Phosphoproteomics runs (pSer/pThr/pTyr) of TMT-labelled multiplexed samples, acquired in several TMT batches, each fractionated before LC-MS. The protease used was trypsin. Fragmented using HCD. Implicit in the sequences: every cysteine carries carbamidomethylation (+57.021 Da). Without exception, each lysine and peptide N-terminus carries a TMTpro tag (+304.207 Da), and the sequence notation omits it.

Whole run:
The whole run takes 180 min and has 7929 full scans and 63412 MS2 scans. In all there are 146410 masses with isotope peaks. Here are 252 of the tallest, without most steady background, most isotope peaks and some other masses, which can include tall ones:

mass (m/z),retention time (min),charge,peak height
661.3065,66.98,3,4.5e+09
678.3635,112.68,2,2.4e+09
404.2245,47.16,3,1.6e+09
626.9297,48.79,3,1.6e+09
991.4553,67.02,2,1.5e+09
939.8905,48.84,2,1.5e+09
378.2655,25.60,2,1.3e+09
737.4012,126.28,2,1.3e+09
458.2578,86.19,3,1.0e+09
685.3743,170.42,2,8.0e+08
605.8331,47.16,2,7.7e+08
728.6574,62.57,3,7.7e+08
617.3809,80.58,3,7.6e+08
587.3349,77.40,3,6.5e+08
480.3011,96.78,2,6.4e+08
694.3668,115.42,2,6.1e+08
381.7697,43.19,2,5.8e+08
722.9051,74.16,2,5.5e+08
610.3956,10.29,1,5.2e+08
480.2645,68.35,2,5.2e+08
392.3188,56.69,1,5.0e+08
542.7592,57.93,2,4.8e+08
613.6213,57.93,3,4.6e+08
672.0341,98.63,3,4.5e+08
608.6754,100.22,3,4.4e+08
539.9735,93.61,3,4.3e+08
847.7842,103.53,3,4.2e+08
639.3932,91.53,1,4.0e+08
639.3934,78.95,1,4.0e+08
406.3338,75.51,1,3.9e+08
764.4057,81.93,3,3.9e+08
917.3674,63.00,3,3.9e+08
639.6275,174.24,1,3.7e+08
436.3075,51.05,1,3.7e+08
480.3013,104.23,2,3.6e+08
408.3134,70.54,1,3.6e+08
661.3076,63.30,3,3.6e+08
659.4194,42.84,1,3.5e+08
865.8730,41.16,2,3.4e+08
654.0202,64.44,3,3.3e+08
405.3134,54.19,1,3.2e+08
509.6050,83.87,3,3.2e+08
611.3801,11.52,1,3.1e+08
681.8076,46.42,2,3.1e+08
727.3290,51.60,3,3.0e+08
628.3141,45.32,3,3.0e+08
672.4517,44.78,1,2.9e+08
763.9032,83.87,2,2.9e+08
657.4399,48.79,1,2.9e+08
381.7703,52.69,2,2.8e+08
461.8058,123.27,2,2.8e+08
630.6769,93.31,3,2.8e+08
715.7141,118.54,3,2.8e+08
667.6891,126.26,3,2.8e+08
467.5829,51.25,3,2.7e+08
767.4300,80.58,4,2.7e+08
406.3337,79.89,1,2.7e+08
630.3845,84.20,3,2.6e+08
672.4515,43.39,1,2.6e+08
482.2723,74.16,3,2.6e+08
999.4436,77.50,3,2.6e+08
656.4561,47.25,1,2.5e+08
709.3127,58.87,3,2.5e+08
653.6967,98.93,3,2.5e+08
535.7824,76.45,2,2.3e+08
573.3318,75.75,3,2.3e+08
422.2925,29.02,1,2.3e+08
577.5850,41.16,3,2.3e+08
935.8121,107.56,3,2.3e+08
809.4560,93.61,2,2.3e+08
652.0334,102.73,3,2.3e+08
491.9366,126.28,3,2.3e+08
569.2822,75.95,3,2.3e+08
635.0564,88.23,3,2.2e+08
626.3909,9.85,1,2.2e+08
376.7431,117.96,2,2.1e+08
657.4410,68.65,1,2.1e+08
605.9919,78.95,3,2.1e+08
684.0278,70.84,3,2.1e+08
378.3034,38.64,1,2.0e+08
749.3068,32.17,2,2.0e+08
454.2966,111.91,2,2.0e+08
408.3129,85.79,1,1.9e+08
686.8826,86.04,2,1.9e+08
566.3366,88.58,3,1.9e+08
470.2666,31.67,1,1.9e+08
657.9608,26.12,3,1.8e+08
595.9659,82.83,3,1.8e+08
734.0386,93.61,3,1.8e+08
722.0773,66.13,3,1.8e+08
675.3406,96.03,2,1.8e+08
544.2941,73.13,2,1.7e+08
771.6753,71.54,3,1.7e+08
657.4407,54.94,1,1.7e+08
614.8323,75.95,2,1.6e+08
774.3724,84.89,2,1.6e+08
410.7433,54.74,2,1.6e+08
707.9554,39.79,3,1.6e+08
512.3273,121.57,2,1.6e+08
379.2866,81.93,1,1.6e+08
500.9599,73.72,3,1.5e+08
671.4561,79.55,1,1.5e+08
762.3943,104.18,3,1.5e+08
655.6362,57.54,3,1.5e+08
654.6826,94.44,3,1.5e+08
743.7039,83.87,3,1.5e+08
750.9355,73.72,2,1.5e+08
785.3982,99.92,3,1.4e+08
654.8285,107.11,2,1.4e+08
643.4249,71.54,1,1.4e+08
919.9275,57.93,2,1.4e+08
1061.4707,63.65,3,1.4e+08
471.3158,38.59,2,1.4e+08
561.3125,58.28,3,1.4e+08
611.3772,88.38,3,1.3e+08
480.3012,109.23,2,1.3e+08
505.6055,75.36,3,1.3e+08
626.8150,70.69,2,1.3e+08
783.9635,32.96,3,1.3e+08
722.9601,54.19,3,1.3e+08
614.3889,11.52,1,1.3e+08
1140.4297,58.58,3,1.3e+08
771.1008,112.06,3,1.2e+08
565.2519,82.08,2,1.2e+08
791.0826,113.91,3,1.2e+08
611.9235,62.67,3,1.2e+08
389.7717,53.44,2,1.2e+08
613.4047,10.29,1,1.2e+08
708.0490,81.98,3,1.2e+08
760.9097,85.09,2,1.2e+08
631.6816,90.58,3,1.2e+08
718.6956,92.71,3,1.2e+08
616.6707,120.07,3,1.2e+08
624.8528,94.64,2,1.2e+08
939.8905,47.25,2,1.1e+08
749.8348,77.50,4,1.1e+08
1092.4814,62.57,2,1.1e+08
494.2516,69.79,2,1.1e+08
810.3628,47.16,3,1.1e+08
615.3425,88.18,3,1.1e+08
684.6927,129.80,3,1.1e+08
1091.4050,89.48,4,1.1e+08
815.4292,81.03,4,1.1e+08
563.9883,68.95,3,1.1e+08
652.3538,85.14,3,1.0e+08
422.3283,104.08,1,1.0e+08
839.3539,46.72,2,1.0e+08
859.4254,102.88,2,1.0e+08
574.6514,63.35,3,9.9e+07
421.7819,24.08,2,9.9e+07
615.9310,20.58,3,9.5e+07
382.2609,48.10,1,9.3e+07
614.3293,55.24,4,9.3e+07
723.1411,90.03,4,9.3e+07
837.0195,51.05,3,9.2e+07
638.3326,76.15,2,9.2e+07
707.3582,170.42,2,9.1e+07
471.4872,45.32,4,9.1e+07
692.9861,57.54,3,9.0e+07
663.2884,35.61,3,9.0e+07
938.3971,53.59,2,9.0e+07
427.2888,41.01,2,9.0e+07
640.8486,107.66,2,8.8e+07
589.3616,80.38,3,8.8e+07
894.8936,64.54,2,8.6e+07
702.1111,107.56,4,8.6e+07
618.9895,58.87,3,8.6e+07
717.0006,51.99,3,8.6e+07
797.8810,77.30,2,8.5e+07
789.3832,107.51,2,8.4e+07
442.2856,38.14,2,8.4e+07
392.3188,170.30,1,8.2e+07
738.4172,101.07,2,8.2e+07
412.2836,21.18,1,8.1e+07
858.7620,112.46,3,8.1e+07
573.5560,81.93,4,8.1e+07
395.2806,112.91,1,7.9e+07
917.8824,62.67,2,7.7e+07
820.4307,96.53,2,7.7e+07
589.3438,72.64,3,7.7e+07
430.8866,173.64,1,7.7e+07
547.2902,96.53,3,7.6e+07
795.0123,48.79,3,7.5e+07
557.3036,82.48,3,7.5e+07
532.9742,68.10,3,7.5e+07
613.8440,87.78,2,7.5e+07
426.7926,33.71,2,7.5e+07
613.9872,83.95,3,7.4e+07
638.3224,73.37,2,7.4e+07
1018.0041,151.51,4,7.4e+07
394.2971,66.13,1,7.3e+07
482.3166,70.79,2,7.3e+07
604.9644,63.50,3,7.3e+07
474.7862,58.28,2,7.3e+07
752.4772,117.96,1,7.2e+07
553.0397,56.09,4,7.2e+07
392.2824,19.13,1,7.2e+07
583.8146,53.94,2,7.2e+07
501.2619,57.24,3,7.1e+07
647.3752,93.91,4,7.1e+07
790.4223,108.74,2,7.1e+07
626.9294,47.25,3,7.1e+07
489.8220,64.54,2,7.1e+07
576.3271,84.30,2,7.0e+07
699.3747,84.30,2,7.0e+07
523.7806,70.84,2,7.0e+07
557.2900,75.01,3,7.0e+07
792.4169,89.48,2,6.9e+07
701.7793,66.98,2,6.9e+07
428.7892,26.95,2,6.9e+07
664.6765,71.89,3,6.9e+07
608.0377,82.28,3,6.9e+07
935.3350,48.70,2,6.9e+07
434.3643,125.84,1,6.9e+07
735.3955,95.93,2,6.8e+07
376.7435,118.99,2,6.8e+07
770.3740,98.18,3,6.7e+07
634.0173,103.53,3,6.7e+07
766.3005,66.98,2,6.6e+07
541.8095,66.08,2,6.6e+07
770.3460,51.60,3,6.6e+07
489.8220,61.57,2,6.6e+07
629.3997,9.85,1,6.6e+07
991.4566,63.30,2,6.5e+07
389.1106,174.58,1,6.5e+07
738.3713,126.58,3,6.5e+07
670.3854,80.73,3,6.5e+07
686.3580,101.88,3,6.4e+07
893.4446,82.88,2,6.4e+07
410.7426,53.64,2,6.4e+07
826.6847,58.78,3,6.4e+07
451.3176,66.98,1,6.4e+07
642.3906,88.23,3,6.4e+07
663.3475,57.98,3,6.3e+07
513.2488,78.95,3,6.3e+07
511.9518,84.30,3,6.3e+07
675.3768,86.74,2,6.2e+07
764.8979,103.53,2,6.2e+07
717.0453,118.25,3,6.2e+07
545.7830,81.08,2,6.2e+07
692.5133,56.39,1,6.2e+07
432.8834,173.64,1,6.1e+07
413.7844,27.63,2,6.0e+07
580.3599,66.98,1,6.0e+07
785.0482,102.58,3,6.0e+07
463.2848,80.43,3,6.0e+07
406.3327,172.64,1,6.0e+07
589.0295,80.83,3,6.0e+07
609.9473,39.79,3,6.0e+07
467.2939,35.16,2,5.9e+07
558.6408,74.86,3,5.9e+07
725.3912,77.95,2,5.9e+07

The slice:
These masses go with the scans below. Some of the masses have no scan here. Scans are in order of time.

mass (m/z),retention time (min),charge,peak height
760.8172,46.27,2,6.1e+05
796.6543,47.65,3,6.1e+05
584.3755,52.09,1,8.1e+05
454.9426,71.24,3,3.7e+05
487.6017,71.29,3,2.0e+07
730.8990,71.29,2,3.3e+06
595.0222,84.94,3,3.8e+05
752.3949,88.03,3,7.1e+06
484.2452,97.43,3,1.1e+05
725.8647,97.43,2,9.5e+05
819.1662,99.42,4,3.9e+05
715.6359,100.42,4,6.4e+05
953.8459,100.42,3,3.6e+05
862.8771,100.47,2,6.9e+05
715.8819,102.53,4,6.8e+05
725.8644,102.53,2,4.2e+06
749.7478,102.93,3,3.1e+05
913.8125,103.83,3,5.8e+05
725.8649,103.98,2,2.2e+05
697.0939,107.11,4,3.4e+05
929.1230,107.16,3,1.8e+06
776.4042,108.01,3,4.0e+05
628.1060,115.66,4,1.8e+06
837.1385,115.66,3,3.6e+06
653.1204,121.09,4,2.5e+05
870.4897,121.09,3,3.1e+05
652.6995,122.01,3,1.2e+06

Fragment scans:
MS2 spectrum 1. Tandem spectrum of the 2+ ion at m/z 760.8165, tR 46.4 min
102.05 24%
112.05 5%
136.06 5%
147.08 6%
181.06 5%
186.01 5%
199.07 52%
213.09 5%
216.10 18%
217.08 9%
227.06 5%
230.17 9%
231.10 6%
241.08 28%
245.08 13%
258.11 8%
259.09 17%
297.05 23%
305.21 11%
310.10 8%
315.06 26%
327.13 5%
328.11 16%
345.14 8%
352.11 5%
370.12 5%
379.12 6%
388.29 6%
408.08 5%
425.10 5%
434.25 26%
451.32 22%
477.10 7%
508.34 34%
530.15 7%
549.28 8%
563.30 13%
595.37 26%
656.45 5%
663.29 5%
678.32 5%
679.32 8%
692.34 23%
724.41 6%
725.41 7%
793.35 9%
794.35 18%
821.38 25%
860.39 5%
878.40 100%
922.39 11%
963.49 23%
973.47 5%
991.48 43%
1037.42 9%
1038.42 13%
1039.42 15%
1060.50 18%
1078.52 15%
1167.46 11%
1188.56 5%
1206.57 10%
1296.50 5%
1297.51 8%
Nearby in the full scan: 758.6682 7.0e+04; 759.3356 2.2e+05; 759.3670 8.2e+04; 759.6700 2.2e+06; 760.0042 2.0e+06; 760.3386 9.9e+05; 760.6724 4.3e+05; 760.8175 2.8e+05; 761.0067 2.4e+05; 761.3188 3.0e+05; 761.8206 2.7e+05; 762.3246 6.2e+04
Peak annotations: 186.01 y1; 315.06 y2; 530.15 y4; 434.25 b1; 563.30 b2; 692.34 b3; 821.38 b4; 878.40 b5; 991.48 b6; 1078.52 b7; 1206.57 b8; 217.08 y2-H3PO4; 297.05 y2-H2O; 345.14 y3-H3PO4; 425.10 y3-H2O; 860.39 b5-H2O; 973.47 b6-H2O; 1060.50 b7-H2O; 1188.56 b8-H2O; 963.49 a6; 216.10 SQ internal; 231.10 EE-CO internal; 241.08 EE-H2O internal; 258.11 QE internal; 259.09 EE internal; 102.05 imm E; 305.21 whole tag
Hits:
1) EEEEGISQES[Phospho] 99%

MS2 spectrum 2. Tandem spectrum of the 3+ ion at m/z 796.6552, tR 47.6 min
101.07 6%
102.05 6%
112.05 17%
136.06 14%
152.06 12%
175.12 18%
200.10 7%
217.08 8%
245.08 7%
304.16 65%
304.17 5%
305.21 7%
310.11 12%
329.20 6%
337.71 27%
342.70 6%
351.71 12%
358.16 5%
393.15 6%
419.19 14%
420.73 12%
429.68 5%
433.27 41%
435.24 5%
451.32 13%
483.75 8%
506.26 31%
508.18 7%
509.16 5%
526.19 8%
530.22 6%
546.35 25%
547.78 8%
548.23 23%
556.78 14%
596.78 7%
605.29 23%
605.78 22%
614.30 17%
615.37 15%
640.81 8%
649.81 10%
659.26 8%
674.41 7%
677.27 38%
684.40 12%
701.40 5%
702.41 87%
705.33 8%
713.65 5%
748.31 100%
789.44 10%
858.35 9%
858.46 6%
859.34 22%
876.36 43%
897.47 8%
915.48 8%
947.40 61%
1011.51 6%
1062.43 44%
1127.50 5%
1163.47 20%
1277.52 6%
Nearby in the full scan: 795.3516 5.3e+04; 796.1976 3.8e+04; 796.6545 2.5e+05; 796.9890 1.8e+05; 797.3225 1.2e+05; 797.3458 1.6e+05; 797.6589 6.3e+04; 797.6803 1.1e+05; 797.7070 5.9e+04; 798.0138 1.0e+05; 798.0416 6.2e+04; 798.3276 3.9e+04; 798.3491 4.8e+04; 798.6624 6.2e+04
Peak annotations: 175.12 y1; 304.16 y2; 419.19 y3; 548.23 y4; 677.27 y5; 748.31 y6; 876.36 y7; 947.40 y8; 1062.43 y9; 1163.47 y10; 1277.52 y11; 433.27 b1; 546.35 b2; 530.22 y4-H2O; 659.26 y5-H2O; 858.35 y7-H2O; 859.34 y7-NH3; 429.68 y7-H2O^2; 615.37 b3-H3PO4; 702.41 b4-H3PO4; 789.44 b5-H3PO4; 1127.50 b8-H3PO4; 200.10 AQ internal; 217.08 TD internal; 245.08 ED internal; 101.07 imm Q; 102.05 imm E; 305.21 whole tag
Hits:
1) QLS[Phospho]SSS[Phospho]GNTDAQAEEDER 70%
2) QLSS[Phospho]SS[Phospho]GNTDAQAEEDER 20%
The fragments leave the site open.

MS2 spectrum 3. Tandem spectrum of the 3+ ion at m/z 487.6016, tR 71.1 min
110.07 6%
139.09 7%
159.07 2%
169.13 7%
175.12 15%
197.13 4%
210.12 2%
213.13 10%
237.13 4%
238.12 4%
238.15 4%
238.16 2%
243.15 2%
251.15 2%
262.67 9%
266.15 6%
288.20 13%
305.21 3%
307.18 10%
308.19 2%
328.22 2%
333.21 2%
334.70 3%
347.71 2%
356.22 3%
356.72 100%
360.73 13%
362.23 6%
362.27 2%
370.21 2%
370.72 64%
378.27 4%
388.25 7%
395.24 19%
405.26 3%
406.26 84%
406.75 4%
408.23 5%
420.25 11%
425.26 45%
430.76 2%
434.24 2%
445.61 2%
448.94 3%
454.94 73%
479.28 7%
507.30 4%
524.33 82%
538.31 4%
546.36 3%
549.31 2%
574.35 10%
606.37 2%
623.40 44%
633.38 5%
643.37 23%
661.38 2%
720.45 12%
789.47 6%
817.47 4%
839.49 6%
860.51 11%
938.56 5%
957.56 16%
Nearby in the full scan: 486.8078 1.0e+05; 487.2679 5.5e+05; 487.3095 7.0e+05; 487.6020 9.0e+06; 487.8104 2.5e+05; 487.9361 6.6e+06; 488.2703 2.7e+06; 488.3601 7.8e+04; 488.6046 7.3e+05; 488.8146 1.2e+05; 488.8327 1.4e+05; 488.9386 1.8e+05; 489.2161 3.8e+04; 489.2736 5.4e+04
Peak annotations: 175.12 y1; 288.20 y2; 425.26 y3; 213.13 y3^2; 524.33 y4; 262.67 y4^2; 623.40 y5; 720.45 y6; 360.73 y6^2; 406.26 b1; 574.35 b3; 408.23 y3-NH3; 507.30 y4-NH3; 606.37 y5-NH3; 789.47 y7-H3PO4; 395.24 y7-H3PO4^2; 860.51 y8-H3PO4; 430.76 y8-H3PO4^2; 957.56 y9-H3PO4; 479.28 y9-H3PO4^2; 643.37 b4-H3PO4; 839.49 b6-H3PO4; 938.56 b7-H3PO4; 538.31 b8-H3PO4^2; 378.27 a1; 546.36 a3; 454.94 parent-H3PO4^3; 169.13 PV-CO internal; 197.13 PV internal; 237.13 VH internal; 251.15 HI internal; 110.07 imm H; 305.21 whole tag
Hits:
1) TPAS[Phospho]PVVHIR 99%

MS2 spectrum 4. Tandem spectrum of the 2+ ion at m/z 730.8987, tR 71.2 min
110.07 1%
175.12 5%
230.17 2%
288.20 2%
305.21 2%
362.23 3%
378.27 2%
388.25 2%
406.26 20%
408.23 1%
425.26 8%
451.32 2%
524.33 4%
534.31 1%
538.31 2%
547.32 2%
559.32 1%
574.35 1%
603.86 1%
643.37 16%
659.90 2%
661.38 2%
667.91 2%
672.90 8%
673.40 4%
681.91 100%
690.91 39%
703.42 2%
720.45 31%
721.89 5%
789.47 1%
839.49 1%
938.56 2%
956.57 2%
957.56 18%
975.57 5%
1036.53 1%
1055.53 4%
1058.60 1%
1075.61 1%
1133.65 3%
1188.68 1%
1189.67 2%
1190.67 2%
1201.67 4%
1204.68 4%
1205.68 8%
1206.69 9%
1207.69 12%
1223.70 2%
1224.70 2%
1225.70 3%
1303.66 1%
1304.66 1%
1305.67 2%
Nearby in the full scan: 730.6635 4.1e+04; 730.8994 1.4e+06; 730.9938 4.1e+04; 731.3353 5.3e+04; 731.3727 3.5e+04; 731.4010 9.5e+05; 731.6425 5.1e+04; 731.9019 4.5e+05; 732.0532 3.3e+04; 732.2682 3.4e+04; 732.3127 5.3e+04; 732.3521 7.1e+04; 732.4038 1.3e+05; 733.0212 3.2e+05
The same neutral mass as scan 3, in a different charge state and at about the same time. Shared peaks include that scan's b1, b3, y1, y2, y3, y4 and y6.
Peak annotations: 175.12 y1; 288.20 y2; 425.26 y3; 524.33 y4; 720.45 y6; 1055.53 y9; 406.26 b1; 574.35 b3; 1036.53 b7; 408.23 y3-NH3; 703.42 y6-NH3; 789.47 y7-H3PO4; 957.56 y9-H3PO4; 643.37 b4-H3PO4; 839.49 b6-H3PO4; 938.56 b7-H3PO4; 1075.61 b8-H3PO4; 538.31 b8-H3PO4^2; 378.27 a1; 681.91 parent-H3PO4^2; 721.89 parent-H2O^2; 110.07 imm H; 305.21 whole tag
Hits:
1) TPAS[Phospho]PVVHIR 99%

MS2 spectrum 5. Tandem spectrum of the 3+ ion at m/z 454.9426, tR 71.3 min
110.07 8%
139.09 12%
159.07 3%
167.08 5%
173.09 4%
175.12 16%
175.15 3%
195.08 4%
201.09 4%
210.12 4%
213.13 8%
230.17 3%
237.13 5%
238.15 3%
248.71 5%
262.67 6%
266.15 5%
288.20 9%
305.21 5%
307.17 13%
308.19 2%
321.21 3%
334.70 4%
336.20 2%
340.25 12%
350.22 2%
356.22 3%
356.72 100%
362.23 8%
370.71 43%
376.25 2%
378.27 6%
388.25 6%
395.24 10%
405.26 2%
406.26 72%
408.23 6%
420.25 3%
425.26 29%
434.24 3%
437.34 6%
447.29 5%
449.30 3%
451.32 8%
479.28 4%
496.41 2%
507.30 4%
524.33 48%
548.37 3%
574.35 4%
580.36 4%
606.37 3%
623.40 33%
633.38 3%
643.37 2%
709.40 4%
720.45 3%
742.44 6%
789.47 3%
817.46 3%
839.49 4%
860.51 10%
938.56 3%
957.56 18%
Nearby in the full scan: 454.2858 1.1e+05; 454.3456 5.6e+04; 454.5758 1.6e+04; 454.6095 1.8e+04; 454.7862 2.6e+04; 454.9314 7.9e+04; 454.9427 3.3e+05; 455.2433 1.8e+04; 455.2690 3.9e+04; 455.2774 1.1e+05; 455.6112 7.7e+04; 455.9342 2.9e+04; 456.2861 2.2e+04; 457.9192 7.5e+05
Against scan 4, this peptide measures about 97.98 Da lighter. The peaks in common include that scan's b1, b3, y1, y2, y3, y4 and y6. Moved by the same mass: that scan's b7 to 938.56, y9 to 957.56.
Peak annotations: 175.12 y1; 288.20 y2; 425.26 y3; 213.13 y3^2; 524.33 y4; 262.67 y4^2; 623.40 y5; 720.45 y6; 789.47 y7; 395.24 y7^2; 860.51 y8; 957.56 y9; 479.28 y9^2; 406.26 b1; 574.35 b3; 643.37 b4; 839.49 b6; 938.56 b7; 408.23 y3-NH3; 507.30 y4-NH3; 606.37 y5-NH3; 378.27 a1; 139.09 S[Dehydrated]P-CO internal; 167.08 S[Dehydrated]P internal; 237.13 VH internal; 266.15 S[Dehydrated]PV internal; 336.20 VVH internal; 350.22 VHI internal; 434.24 PAS[Dehydrated]PV internal; 110.07 imm H; 305.21 whole tag
Hits:
1) TPAS[Dehydrated]PVVHIR 90%

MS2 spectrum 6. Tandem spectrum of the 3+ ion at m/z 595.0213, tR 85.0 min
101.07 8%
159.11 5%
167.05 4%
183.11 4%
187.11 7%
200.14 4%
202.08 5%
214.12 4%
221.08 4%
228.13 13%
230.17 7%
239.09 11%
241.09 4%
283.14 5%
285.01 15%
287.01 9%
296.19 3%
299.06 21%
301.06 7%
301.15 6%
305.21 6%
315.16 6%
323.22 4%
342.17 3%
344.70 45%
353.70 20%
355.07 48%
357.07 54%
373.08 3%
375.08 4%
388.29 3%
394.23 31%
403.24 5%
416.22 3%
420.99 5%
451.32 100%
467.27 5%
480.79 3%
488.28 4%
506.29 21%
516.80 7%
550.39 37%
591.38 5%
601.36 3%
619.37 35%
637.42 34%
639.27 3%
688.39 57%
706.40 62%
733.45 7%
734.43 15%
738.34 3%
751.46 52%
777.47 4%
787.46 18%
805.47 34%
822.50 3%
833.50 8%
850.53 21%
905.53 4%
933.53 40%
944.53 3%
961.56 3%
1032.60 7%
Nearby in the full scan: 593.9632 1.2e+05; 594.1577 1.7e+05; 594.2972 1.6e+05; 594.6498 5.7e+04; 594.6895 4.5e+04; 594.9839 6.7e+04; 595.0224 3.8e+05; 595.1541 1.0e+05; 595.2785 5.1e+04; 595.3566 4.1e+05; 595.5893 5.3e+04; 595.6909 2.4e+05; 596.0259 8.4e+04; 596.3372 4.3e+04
Peak annotations: 451.32 y1; 550.39 y2; 637.42 y3; 751.46 y4; 850.53 y5; 506.29 b3; 619.37 b4; 706.40 b5; 805.47 b6; 933.53 b7; 1032.60 b8; 733.45 y4-H2O; 734.43 y4-NH3; 833.50 y5-NH3; 961.56 y6-NH3; 480.79 y6-H2O^2; 488.28 b3-H2O; 601.36 b4-H2O; 688.39 b5-H2O; 787.46 b6-H2O; 591.38 a4; 777.47 a6; 905.53 a7; 159.11 SV-CO internal; 187.11 SV internal; 200.14 VQ-CO internal; 202.08 NS internal; 214.12 VN internal; 228.13 VQ internal; 283.14 VNS-H2O internal; 301.15 VNS internal; 315.16 SVQ internal; 342.17 QVN internal; 101.07 imm Q; 305.21 whole tag
Hits:
1) GGSISVQVNSVK 99%

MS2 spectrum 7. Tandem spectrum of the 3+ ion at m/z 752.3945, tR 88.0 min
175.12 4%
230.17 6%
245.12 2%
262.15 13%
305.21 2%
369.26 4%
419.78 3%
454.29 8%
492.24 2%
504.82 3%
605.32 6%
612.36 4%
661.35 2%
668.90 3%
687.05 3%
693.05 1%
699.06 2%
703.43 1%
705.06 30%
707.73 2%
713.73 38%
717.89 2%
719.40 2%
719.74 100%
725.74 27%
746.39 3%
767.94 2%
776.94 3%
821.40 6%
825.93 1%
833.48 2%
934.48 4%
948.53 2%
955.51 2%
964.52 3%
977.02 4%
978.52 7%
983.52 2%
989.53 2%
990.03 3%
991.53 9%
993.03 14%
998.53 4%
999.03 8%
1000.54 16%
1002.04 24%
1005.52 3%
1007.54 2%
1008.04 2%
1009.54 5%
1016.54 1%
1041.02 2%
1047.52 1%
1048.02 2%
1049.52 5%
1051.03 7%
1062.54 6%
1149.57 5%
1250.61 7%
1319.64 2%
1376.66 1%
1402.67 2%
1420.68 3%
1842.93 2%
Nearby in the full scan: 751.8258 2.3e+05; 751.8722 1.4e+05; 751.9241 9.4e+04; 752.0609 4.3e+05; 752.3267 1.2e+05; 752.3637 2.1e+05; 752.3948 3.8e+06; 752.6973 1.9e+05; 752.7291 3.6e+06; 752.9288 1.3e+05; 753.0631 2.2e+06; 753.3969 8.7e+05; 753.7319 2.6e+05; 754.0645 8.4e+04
Peak annotations: 175.12 y1; 262.15 y2; 492.24 y4; 605.32 y5; 821.40 y7; 934.48 y8; 1005.52 y9; 1062.54 y10; 1149.57 y11; 1250.61 y12; 369.26 b1^2; 419.78 b2^2; 661.35 b7^2; 717.89 b8^2; 825.93 b10^2; 245.12 y2-NH3; 1319.64 y13-H3PO4; 1420.68 y14-H3PO4; 454.29 b3-H3PO4^2; 504.82 b4-H3PO4^2; 612.36 b7-H3PO4^2; 668.90 b8-H3PO4^2; 776.94 b10-H3PO4^2; 833.48 b11-H3PO4^2; 948.53 b13-H3PO4^2; 719.74 parent-H3PO4^3; 746.39 parent-H2O^3; 305.21 whole tag
Hits:
1) KTS[Phospho]TSGAISELTESR 98%

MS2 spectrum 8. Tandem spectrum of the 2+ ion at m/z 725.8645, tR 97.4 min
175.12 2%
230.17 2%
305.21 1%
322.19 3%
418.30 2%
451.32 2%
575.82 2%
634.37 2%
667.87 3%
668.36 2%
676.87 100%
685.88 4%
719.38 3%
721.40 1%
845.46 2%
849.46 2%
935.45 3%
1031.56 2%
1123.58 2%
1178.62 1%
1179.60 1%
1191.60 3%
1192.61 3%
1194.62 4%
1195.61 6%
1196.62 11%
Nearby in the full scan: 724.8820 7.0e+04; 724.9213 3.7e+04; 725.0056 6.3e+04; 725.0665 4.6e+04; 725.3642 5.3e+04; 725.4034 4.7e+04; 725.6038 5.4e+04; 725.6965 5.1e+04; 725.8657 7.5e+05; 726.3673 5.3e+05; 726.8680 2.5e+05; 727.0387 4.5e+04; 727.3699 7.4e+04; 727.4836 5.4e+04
Peak annotations: 175.12 y1; 322.19 y2; 418.30 b1; 634.37 b3; 721.40 b4; 849.46 b5; 719.38 y6-H3PO4; 935.45 y8-H3PO4; 1031.56 b7-H3PO4; 676.87 parent-H3PO4^2; 305.21 whole tag
Hits:
1) LSESQLS[Phospho]FR 95%

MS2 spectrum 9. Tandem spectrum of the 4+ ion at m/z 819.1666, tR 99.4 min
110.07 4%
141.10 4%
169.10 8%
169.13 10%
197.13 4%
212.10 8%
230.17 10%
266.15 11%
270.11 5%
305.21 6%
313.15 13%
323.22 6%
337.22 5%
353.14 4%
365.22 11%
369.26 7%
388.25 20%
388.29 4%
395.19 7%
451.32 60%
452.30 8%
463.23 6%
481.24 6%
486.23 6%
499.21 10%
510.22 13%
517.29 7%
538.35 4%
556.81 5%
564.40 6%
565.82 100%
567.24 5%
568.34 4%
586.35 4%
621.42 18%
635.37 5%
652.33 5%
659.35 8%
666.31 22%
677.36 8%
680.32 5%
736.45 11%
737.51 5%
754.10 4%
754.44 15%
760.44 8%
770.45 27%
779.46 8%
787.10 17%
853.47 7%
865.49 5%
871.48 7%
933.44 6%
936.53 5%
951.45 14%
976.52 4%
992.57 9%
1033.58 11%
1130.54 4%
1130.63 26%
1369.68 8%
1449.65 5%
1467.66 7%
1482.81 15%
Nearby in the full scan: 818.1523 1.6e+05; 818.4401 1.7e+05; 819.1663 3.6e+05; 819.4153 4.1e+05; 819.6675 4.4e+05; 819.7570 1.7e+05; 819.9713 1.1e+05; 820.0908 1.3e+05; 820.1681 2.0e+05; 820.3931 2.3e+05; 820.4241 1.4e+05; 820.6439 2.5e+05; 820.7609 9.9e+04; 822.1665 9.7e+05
Peak annotations: 451.32 y1; 564.40 y2; 621.42 y3; 736.45 y4; 865.49 y5; 936.53 y6; 1033.58 y7; 517.29 y7^2; 1130.63 y8; 565.82 y8^2; 486.23 b1; 1467.66 b11; 556.81 y8-H2O^2; 586.35 b3-H3PO4; 666.31 b3-H2O; 871.48 b6-H3PO4; 951.45 b6-H2O; 1369.68 b11-H3PO4; 1449.65 b11-H2O; 141.10 PA-CO internal; 169.10 PA internal; 169.13 PV-CO internal; 197.13 PV internal; 212.10 PN internal; 266.15 PAP internal; 270.11 PGD internal; 313.15 PNT internal; 365.22 PAPV internal; 395.19 PPAE internal; 481.24 PNTPA internal; 499.21 PGDTQ internal; 510.22 PPAED internal; 567.24 PPAEDG internal; 305.21 whole tag
Hits:
1) T[Phospho]PTPSTPGDTQPNTPAPVPPAEDGIK 90%

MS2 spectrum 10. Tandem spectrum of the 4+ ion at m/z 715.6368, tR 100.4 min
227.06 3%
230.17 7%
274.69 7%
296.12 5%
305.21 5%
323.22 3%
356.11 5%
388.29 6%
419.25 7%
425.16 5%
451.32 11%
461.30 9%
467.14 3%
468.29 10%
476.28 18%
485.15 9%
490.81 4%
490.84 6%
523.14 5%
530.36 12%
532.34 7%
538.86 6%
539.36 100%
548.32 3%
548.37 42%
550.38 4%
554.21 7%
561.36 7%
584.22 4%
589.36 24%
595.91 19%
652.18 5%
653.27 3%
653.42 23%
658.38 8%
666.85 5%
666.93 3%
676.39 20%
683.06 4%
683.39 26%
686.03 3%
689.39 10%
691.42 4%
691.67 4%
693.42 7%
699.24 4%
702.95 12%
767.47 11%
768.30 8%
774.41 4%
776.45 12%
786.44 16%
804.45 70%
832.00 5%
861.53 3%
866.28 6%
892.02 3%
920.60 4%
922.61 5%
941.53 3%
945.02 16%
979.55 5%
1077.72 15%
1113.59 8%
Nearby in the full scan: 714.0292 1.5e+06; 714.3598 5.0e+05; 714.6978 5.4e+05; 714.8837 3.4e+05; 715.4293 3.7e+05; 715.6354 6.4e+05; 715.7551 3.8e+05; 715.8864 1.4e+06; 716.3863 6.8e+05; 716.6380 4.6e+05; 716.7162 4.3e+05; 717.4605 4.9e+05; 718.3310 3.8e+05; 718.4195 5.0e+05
Peak annotations: 451.32 y1; 548.37 y2; 274.69 y2^2; 490.84 y3^2; 1077.72 y4; 539.36 y4^2; 595.91 y5^2; 653.42 y6^2; 702.95 y7^2; 767.47 y8^2; 832.00 y9^2; 686.03 y12^3; 419.25 b1; 476.28 b2; 589.36 b3; 676.39 b4; 804.45 b5; 530.36 y2-H2O; 979.55 y12-H3PO4^2; 658.38 b4-H2O; 786.44 b5-H2O; 561.36 a3; 776.45 a5; 523.14 PS[Phospho]EE internal; 652.18 PS[Phospho]EEE internal; 305.21 whole tag
Hits:
1) NGLSQPS[Phospho]EEEVDIPKPK 99%

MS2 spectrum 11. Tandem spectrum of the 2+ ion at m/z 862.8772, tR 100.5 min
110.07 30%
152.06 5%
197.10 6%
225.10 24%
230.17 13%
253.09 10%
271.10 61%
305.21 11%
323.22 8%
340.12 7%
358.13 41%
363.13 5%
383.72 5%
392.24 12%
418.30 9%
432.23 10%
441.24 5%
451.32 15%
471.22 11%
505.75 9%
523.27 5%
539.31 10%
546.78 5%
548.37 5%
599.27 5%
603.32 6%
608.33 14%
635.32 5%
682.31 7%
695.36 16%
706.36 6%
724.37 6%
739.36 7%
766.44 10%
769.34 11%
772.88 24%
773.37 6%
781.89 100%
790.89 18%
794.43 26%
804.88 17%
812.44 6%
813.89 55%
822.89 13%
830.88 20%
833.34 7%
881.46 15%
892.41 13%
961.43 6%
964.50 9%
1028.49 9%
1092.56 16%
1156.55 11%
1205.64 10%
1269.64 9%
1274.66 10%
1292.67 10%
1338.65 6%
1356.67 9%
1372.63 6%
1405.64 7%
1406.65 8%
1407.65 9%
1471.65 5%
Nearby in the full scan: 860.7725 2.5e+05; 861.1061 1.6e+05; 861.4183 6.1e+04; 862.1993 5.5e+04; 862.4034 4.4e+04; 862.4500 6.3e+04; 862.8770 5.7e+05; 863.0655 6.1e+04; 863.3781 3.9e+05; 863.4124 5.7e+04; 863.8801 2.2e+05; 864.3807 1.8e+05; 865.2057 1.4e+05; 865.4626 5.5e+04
Peak annotations: 271.10 y2; 358.13 y3; 471.22 y4; 599.27 y5; 833.34 y7; 392.24 b1; 539.31 b2; 892.41 b5; 253.09 y2-H2O; 340.12 y3-H2O; 682.31 y6-CH4SO; 769.34 y7-CH4SO; 608.33 b3-H3PO4; 695.36 b4-H3PO4; 794.43 b5-H3PO4; 881.46 b6-H3PO4; 961.43 b6-H2O; 1028.49 b7-H3PO4; 1156.55 b8-H3PO4; 1269.64 b9-H3PO4; 1356.67 b10-H3PO4; 813.89 parent-H3PO4^2; 830.88 parent-CH4SO^2; 197.10 SH-CO internal; 225.10 SH internal; 363.13 SM[Oxidation]Q internal; 110.07 imm H; 305.21 whole tag
Hits:
1) SFS[Phospho]SVSM[Oxidation]QLSHD 85%
2) SFSS[Phospho]VSM[Oxidation]QLSHD 15%
The fragments leave the site open.

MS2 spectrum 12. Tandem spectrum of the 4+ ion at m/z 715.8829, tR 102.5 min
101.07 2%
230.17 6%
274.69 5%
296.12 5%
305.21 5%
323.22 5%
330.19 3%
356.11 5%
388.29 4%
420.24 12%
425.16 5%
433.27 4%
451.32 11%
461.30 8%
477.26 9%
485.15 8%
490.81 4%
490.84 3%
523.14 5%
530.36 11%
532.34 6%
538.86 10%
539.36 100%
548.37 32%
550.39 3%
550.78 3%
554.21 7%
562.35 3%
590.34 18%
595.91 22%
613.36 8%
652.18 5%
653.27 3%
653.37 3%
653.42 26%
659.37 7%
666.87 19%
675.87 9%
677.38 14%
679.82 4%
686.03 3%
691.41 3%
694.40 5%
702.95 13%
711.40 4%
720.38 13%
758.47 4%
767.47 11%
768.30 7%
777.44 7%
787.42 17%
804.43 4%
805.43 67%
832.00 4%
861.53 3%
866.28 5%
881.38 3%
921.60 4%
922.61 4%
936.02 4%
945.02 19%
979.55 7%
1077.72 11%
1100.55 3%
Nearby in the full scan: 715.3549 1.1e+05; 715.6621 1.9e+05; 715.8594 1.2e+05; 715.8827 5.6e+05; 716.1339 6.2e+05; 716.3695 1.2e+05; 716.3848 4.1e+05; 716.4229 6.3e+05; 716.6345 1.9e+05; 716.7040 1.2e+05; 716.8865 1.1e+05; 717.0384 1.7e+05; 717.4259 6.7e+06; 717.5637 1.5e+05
Compared with scan 10, the neutral mass is about 0.98 Da heavier. Shared peaks include scan 10's y3^2, y4, y4^2, y5^2, y6^2, y7^2, y8^2 and y9^2. Shifted by that mass: scan 10's b1 to 420.24, b2 to 477.26, b3 to 590.34.
Peak annotations: 451.32 y1; 548.37 y2; 274.69 y2^2; 490.84 y3^2; 1077.72 y4; 539.36 y4^2; 595.91 y5^2; 653.42 y6^2; 702.95 y7^2; 767.47 y8^2; 832.00 y9^2; 420.24 b1; 477.26 b2; 590.34 b3; 530.36 y2-H2O; 758.47 y8-H2O^2; 979.55 y12-H2O^2; 787.42 b5-H3PO4; 1100.55 b8-H3PO4; 562.35 a3; 101.07 imm Q; 305.21 whole tag
Hits:
1) N[Deamidated]GLS[Phospho]QPSEEEVDIPKPK 90%

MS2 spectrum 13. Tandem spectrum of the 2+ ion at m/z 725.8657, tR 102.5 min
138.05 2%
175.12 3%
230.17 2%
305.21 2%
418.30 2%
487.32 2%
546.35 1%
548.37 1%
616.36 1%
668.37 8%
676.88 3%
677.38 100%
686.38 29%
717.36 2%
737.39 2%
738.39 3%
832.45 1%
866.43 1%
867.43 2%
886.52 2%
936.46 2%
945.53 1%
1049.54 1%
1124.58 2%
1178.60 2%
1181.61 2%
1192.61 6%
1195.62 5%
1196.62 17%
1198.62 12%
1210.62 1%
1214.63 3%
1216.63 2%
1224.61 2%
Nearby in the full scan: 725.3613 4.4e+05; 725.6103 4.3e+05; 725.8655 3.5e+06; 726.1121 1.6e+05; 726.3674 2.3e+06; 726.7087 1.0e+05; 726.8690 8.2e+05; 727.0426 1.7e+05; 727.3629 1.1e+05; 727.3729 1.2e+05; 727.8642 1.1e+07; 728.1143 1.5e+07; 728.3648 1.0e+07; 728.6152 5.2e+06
Peak annotations: 175.12 y1; 737.39 y6; 866.43 y7; 418.30 b1; 487.32 b2-H3PO4; 616.36 b3-H3PO4; 676.88 parent-H3PO4^2; 717.36 parent-NH3^2; 305.21 whole tag
Hits:
1) LS[Phospho]ESQLSFR 80%

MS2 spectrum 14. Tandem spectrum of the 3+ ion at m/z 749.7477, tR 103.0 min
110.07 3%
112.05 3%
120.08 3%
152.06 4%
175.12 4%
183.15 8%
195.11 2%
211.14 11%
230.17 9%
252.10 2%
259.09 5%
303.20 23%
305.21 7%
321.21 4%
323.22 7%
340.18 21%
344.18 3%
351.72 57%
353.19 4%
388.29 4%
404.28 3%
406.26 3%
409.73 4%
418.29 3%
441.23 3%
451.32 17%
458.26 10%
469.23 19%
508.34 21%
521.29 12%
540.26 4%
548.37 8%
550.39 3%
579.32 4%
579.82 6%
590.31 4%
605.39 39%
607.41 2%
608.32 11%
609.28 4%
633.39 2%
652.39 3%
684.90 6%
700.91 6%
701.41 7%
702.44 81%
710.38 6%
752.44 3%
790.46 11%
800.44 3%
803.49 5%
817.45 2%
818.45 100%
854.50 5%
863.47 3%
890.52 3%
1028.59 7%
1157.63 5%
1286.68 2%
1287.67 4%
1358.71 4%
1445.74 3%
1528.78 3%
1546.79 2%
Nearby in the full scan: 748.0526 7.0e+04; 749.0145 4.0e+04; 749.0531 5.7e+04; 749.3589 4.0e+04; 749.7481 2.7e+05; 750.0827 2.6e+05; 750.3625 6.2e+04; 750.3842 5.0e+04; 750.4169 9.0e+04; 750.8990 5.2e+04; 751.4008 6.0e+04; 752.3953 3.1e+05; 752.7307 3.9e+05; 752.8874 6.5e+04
Peak annotations: 451.32 y1; 508.34 y2; 605.39 y3; 303.20 y3^2; 702.44 y4; 351.72 y4^2; 803.49 y5; 890.52 y6; 406.26 b1; 521.29 b2; 608.32 b3; 818.45 b5; 1028.59 b7; 1157.63 b8; 1286.68 b9; 590.31 b3-H2O; 800.44 b5-H2O; 790.46 a5; 183.15 PL-CO internal; 195.11 PP internal; 211.14 PL internal; 259.09 EE internal; 340.18 PLE internal; 469.23 PLEE internal; 540.26 PLEEA internal; 305.21 whole tag; 1287.67 b9 13C
Hits:
1) TDSPLPLEEASTPPGK 99%

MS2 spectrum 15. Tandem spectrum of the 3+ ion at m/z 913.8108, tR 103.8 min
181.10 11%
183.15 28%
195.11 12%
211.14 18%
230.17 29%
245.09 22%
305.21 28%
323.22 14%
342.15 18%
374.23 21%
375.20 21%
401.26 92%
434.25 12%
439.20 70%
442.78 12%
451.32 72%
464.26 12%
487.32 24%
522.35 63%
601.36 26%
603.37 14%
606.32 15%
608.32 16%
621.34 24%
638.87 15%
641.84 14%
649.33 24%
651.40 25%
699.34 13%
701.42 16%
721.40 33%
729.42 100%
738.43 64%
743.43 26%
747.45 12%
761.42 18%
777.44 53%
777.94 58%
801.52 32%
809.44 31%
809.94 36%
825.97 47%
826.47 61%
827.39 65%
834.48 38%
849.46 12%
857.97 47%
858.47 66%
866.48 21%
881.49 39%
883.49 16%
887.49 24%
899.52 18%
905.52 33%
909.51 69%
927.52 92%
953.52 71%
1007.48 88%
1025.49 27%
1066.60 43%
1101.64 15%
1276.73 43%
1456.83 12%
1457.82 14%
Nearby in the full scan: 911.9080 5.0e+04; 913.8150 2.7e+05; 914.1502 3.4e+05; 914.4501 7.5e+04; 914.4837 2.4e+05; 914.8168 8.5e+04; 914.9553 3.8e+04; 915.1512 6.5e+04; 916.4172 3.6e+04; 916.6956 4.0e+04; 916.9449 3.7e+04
Peak annotations: 451.32 y1; 522.35 y2; 651.40 y3; 738.43 y4; 866.48 y5; 953.52 y6; 1066.60 y7; 1276.73 y9; 638.87 y9^2; 809.44 y12^2; 857.97 y13^2; 699.34 b3; 827.39 b4; 1025.49 b6; 721.40 y4-NH3; 849.46 y5-NH3; 1456.83 y11-CH4SO; 777.44 y12-CH4SO^2; 825.97 y13-CH4SO^2; 487.32 b2-H3PO4; 601.36 b3-H3PO4; 729.42 b4-H3PO4; 826.47 b5-H3PO4; 927.52 b6-H3PO4; 1007.48 b6-H2O; 183.15 PI-CO internal; 195.11 PP internal; 211.14 PI internal; 245.09 PM[Oxidation] internal; 342.15 PPM[Oxidation] internal; 439.20 PPPM[Oxidation] internal; 649.33 PPPM[Oxidation]PI internal; 305.21 whole tag; 777.94 y12-CH4SO^2 13C; 809.94 y12^2 13C; 858.47 y13^2 13C; 1457.82 y11-CH4SO 13C
Hits:
1) S[Phospho]LNQPTPPPM[Oxidation]PILSQSEAK 98%

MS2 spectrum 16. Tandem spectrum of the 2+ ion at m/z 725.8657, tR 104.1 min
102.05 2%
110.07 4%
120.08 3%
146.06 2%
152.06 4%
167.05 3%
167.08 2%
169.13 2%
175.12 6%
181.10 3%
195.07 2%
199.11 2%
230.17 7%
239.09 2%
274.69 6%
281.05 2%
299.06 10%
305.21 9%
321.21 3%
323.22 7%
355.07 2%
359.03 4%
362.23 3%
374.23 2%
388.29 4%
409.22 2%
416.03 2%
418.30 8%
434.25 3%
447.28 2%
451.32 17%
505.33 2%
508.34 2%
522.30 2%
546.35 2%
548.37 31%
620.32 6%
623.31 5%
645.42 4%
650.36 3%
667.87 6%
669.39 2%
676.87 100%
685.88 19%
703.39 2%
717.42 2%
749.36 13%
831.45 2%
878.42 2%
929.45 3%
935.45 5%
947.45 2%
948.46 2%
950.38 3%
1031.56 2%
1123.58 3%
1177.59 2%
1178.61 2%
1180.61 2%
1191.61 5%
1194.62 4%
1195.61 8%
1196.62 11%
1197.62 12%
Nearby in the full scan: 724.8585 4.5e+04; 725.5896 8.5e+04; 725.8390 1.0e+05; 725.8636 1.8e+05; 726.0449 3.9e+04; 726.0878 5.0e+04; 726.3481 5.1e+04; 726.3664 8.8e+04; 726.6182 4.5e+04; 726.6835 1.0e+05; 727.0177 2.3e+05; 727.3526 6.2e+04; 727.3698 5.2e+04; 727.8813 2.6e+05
Peak annotations: 175.12 y1; 409.22 y3; 522.30 y4; 650.36 y5; 418.30 b1; 505.33 b2; 935.45 y8-H3PO4; 703.39 b4-H3PO4; 831.45 b5-H3PO4; 1031.56 b7-H3PO4; 676.87 parent-H3PO4^2; 102.05 imm E; 120.08 imm F; 305.21 whole tag
Hits:
1) LSES[Phospho]QLSFR 95%

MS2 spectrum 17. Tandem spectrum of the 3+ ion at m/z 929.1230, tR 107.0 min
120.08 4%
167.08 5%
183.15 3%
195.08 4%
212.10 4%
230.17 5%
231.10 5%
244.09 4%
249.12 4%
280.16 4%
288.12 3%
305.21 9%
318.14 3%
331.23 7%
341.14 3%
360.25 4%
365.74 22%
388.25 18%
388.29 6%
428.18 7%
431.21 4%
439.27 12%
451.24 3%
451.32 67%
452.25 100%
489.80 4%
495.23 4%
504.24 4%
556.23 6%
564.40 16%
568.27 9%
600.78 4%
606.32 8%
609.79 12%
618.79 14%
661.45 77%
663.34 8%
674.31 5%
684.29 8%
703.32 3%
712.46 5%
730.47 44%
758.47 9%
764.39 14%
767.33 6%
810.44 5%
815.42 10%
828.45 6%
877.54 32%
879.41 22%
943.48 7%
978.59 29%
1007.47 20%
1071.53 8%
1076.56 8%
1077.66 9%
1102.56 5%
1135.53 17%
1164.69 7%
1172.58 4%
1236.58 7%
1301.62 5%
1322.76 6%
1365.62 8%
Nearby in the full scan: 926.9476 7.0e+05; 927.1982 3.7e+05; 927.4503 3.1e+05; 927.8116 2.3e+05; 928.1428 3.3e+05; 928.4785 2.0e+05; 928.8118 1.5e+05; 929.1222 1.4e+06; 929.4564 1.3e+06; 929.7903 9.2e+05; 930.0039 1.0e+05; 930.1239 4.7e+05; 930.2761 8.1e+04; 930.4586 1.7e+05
Peak annotations: 451.32 y1; 564.40 y2; 661.45 y3; 331.23 y3^2; 828.45 y4; 1076.56 y6; 452.25 b1; 606.32 b3; 663.34 b4; 764.39 b5; 879.41 b6; 1007.47 b7; 1135.53 b8; 1236.58 b9; 1365.62 b10; 730.47 y4-H3PO4; 810.44 y4-H2O; 365.74 y4-H3PO4^2; 877.54 y5-H3PO4; 439.27 y5-H3PO4^2; 978.59 y6-H3PO4; 489.80 y6-H3PO4^2; 1077.66 y7-H3PO4; 1164.69 y8-H3PO4; 1322.76 y10-H3PO4; 815.42 b6-CH4SO; 943.48 b7-CH4SO; 1071.53 b8-CH4SO; 1172.58 b9-CH4SO; 1301.62 b10-CH4SO; 212.10 PGG internal; 231.10 TE internal; 244.09 DQ internal; 249.12 TF internal; 288.12 TEG internal; 428.18 PGGTD internal; 556.23 PGGTDQ internal; 120.08 imm F; 305.21 whole tag
Hits:
1) M[Oxidation]PGGTDQQTEGTSVTFS[Phospho]PLK 99%

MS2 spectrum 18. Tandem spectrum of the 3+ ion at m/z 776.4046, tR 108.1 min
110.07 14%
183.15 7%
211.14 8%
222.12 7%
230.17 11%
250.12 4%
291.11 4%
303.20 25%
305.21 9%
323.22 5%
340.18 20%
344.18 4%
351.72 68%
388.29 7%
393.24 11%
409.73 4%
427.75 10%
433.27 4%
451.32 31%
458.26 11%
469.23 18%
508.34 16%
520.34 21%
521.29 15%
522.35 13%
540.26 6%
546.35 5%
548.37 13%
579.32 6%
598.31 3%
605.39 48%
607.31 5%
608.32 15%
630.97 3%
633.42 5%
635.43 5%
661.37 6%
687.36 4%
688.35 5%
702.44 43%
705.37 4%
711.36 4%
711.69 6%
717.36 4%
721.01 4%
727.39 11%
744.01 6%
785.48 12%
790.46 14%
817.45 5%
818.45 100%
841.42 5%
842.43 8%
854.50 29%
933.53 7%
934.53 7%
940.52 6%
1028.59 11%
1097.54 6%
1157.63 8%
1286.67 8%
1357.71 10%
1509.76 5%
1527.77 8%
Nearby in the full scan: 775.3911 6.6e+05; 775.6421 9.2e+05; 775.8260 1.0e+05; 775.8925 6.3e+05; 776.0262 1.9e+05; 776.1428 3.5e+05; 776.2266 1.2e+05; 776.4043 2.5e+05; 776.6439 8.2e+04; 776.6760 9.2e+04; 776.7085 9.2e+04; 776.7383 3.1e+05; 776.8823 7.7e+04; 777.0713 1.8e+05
Against scan 14, this peptide measures about 79.97 Da heavier. Recurring here: that scan's b8, b9, y1, y2, y3, y3^2, y4 and y4^2.
Peak annotations: 451.32 y1; 508.34 y2; 605.39 y3; 303.20 y3^2; 702.44 y4; 351.72 y4^2; 521.29 b2; 608.32 b3; 705.37 b4; 818.45 b5; 1028.59 b7; 1157.63 b8; 1286.67 b9; 1357.71 b10; 785.48 y5-H3PO4; 393.24 y5-H3PO4^2; 687.36 b4-H2O; 1527.77 b12-H3PO4; 790.46 a5; 183.15 PL-CO internal; 211.14 PL internal; 340.18 PLE internal; 469.23 PLEE internal; 540.26 PLEEA internal; 305.21 whole tag
Hits:
1) TDSPLPLEEAST[Phospho]PPGK 95%

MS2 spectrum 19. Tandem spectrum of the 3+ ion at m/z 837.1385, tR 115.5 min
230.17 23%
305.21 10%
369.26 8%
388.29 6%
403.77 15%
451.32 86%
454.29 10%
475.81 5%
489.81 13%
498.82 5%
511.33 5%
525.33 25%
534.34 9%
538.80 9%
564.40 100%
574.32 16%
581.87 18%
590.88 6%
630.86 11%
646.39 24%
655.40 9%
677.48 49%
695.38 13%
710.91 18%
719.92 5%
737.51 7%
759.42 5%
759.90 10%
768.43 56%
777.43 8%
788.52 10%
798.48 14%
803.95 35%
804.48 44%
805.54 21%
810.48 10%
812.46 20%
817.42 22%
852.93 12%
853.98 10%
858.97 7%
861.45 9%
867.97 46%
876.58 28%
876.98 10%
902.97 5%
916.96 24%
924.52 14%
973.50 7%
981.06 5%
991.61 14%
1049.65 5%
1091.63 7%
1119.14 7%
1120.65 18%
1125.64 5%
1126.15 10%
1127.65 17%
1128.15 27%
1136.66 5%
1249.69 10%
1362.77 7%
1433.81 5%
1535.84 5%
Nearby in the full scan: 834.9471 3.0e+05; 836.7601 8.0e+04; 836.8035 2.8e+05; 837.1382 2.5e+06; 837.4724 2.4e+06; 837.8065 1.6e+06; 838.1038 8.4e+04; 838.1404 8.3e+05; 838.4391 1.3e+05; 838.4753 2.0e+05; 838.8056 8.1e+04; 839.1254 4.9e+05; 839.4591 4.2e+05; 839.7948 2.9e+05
Peak annotations: 451.32 y1; 564.40 y2; 677.48 y3; 805.54 y4; 876.58 y5; 991.61 y6; 1120.65 y7; 1249.69 y8; 1362.77 y9; 1433.81 y10; 737.51 b1; 369.26 b1^2; 538.80 b4^2; 574.32 b5^2; 630.86 b6^2; 695.38 b7^2; 759.90 b8^2; 817.42 b9^2; 852.93 b10^2; 916.96 b11^2; 973.50 b12^2; 788.52 y4-NH3; 403.77 b2-H3PO4^2; 454.29 b3-H3PO4^2; 489.81 b4-H3PO4^2; 1049.65 b5-H3PO4; 525.33 b5-H3PO4^2; 581.87 b6-H3PO4^2; 646.39 b7-H3PO4^2; 710.91 b8-H3PO4^2; 1535.84 b9-H3PO4; 768.43 b9-H3PO4^2; 803.95 b10-H3PO4^2; 867.97 b11-H3PO4^2; 924.52 b12-H3PO4^2; 981.06 b13-H3PO4^2; 804.48 parent-H3PO4^3; 305.21 whole tag
Hits:
1) KS[Phospho]TAALEEDAQILK 95%

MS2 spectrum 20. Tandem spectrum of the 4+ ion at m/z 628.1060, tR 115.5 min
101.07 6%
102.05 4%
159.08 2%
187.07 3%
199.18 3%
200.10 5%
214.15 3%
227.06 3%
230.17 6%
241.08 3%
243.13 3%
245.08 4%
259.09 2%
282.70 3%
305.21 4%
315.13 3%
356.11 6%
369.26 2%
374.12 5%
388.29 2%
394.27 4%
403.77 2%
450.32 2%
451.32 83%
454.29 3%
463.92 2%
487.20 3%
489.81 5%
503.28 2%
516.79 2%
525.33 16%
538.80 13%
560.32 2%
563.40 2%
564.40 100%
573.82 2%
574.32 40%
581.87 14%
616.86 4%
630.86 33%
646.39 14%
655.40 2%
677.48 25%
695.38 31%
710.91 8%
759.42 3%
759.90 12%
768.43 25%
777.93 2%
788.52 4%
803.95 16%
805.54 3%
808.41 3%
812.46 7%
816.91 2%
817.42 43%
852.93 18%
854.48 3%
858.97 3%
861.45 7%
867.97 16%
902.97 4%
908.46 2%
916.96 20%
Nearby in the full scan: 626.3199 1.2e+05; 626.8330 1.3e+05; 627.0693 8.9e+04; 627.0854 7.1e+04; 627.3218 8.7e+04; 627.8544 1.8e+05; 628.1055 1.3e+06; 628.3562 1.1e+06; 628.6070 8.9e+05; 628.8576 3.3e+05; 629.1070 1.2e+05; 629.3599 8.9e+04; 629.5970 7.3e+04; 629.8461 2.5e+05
Same neutral mass as scan 19, at another charge and at about the same time. Recurring here: that scan's b8^2, b9^2, b10^2, b11^2, y1, y2, y3 and y4.
Peak annotations: 451.32 y1; 564.40 y2; 282.70 y2^2; 677.48 y3; 805.54 y4; 369.26 b1^2; 503.28 b3^2; 538.80 b4^2; 574.32 b5^2; 630.86 b6^2; 695.38 b7^2; 759.90 b8^2; 817.42 b9^2; 852.93 b10^2; 916.96 b11^2; 788.52 y4-NH3; 403.77 b2-H3PO4^2; 454.29 b3-H3PO4^2; 489.81 b4-H3PO4^2; 525.33 b5-H3PO4^2; 581.87 b6-H3PO4^2; 646.39 b7-H3PO4^2; 710.91 b8-H3PO4^2; 768.43 b9-H3PO4^2; 808.41 b9-H2O^2; 803.95 b10-H3PO4^2; 867.97 b11-H3PO4^2; 908.46 b11-NH3^2; 159.08 DA-CO internal; 187.07 DA internal; 200.10 AQ internal; 227.06 ED-H2O internal; 241.08 EE-H2O internal; 243.13 LE internal; 245.08 ED internal; 259.09 EE internal; 315.13 DAQ internal; 356.11 EED-H2O internal; 374.12 EED internal; 487.20 LEED internal; 101.07 imm Q; 102.05 imm E; 305.21 whole tag
Hits:
1) KS[Phospho]TAALEEDAQILK 95%

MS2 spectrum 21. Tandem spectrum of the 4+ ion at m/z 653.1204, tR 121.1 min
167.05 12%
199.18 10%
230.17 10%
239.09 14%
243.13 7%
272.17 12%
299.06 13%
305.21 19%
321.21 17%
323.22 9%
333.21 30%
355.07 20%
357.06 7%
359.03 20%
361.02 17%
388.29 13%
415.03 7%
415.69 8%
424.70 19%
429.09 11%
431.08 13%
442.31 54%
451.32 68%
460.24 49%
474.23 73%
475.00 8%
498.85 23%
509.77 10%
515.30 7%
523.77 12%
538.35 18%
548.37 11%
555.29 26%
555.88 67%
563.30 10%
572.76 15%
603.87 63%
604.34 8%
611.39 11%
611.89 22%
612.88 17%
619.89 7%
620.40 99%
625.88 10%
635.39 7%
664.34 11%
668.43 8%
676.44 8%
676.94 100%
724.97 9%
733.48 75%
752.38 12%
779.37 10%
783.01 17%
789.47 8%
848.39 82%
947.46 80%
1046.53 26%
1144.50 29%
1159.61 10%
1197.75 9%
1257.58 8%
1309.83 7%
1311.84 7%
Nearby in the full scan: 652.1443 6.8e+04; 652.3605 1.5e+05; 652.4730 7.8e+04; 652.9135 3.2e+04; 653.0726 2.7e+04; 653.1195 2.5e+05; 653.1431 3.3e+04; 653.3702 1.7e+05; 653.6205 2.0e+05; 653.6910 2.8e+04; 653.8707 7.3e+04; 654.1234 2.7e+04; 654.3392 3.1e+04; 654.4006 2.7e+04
Peak annotations: 451.32 y1; 442.31 y2^2; 498.85 y3^2; 555.88 y4^2; 620.40 y5^2; 676.94 y6^2; 733.48 y7^2; 783.01 y8^2; 563.30 b2; 664.34 b3; 779.37 b4; 1144.50 b7; 1257.58 b8; 611.39 y5-H2O^2; 611.89 y5-NH3^2; 668.43 y6-NH3^2; 724.97 y7-NH3^2; 848.39 b5-H3PO4; 947.46 b6-H3PO4; 1046.53 b7-H3PO4; 1159.61 b8-H3PO4; 243.13 IE internal; 789.47 ENLK internal; 305.21 whole tag
Hits:
1) EETDS[Phospho]VVLIENLKK 99%

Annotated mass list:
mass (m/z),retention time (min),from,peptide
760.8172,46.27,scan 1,EEEEGISQES[Phospho]
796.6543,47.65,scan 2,QLS[Phospho]SSS[Phospho]GNTDAQAEEDER (site uncertain)
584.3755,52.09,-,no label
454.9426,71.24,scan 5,TPAS[Dehydrated]PVVHIR
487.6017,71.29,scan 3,TPAS[Phospho]PVVHIR
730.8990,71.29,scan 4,TPAS[Phospho]PVVHIR
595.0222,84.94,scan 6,GGSISVQVNSVK
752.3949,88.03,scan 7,KTS[Phospho]TSGAISELTESR
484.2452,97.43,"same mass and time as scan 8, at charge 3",LSESQLS[Phospho]FR
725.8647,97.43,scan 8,LSESQLS[Phospho]FR
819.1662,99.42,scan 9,T[Phospho]PTPSTPGDTQPNTPAPVPPAEDGIK
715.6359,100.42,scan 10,NGLSQPS[Phospho]EEEVDIPKPK
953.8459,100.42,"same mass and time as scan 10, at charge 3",NGLSQPS[Phospho]EEEVDIPKPK
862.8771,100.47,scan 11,SFS[Phospho]SVSM[Oxidation]QLSHD (site uncertain)
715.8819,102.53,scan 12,N[Deamidated]GLS[Phospho]QPSEEEVDIPKPK
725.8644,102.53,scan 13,LS[Phospho]ESQLSFR (uncertain)
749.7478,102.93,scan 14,TDSPLPLEEASTPPGK
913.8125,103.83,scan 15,S[Phospho]LNQPTPPPM[Oxidation]PILSQSEAK
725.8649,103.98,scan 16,LSES[Phospho]QLSFR
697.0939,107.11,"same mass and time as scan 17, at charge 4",M[Oxidation]PGGTDQQTEGTSVTFS[Phospho]PLK
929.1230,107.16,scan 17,M[Oxidation]PGGTDQQTEGTSVTFS[Phospho]PLK
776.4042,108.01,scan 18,TDSPLPLEEAST[Phospho]PPGK
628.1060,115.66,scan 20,KS[Phospho]TAALEEDAQILK
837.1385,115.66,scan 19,KS[Phospho]TAALEEDAQILK
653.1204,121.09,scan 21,EETDS[Phospho]VVLIENLKK
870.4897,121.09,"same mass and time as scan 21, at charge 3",EETDS[Phospho]VVLIENLKK
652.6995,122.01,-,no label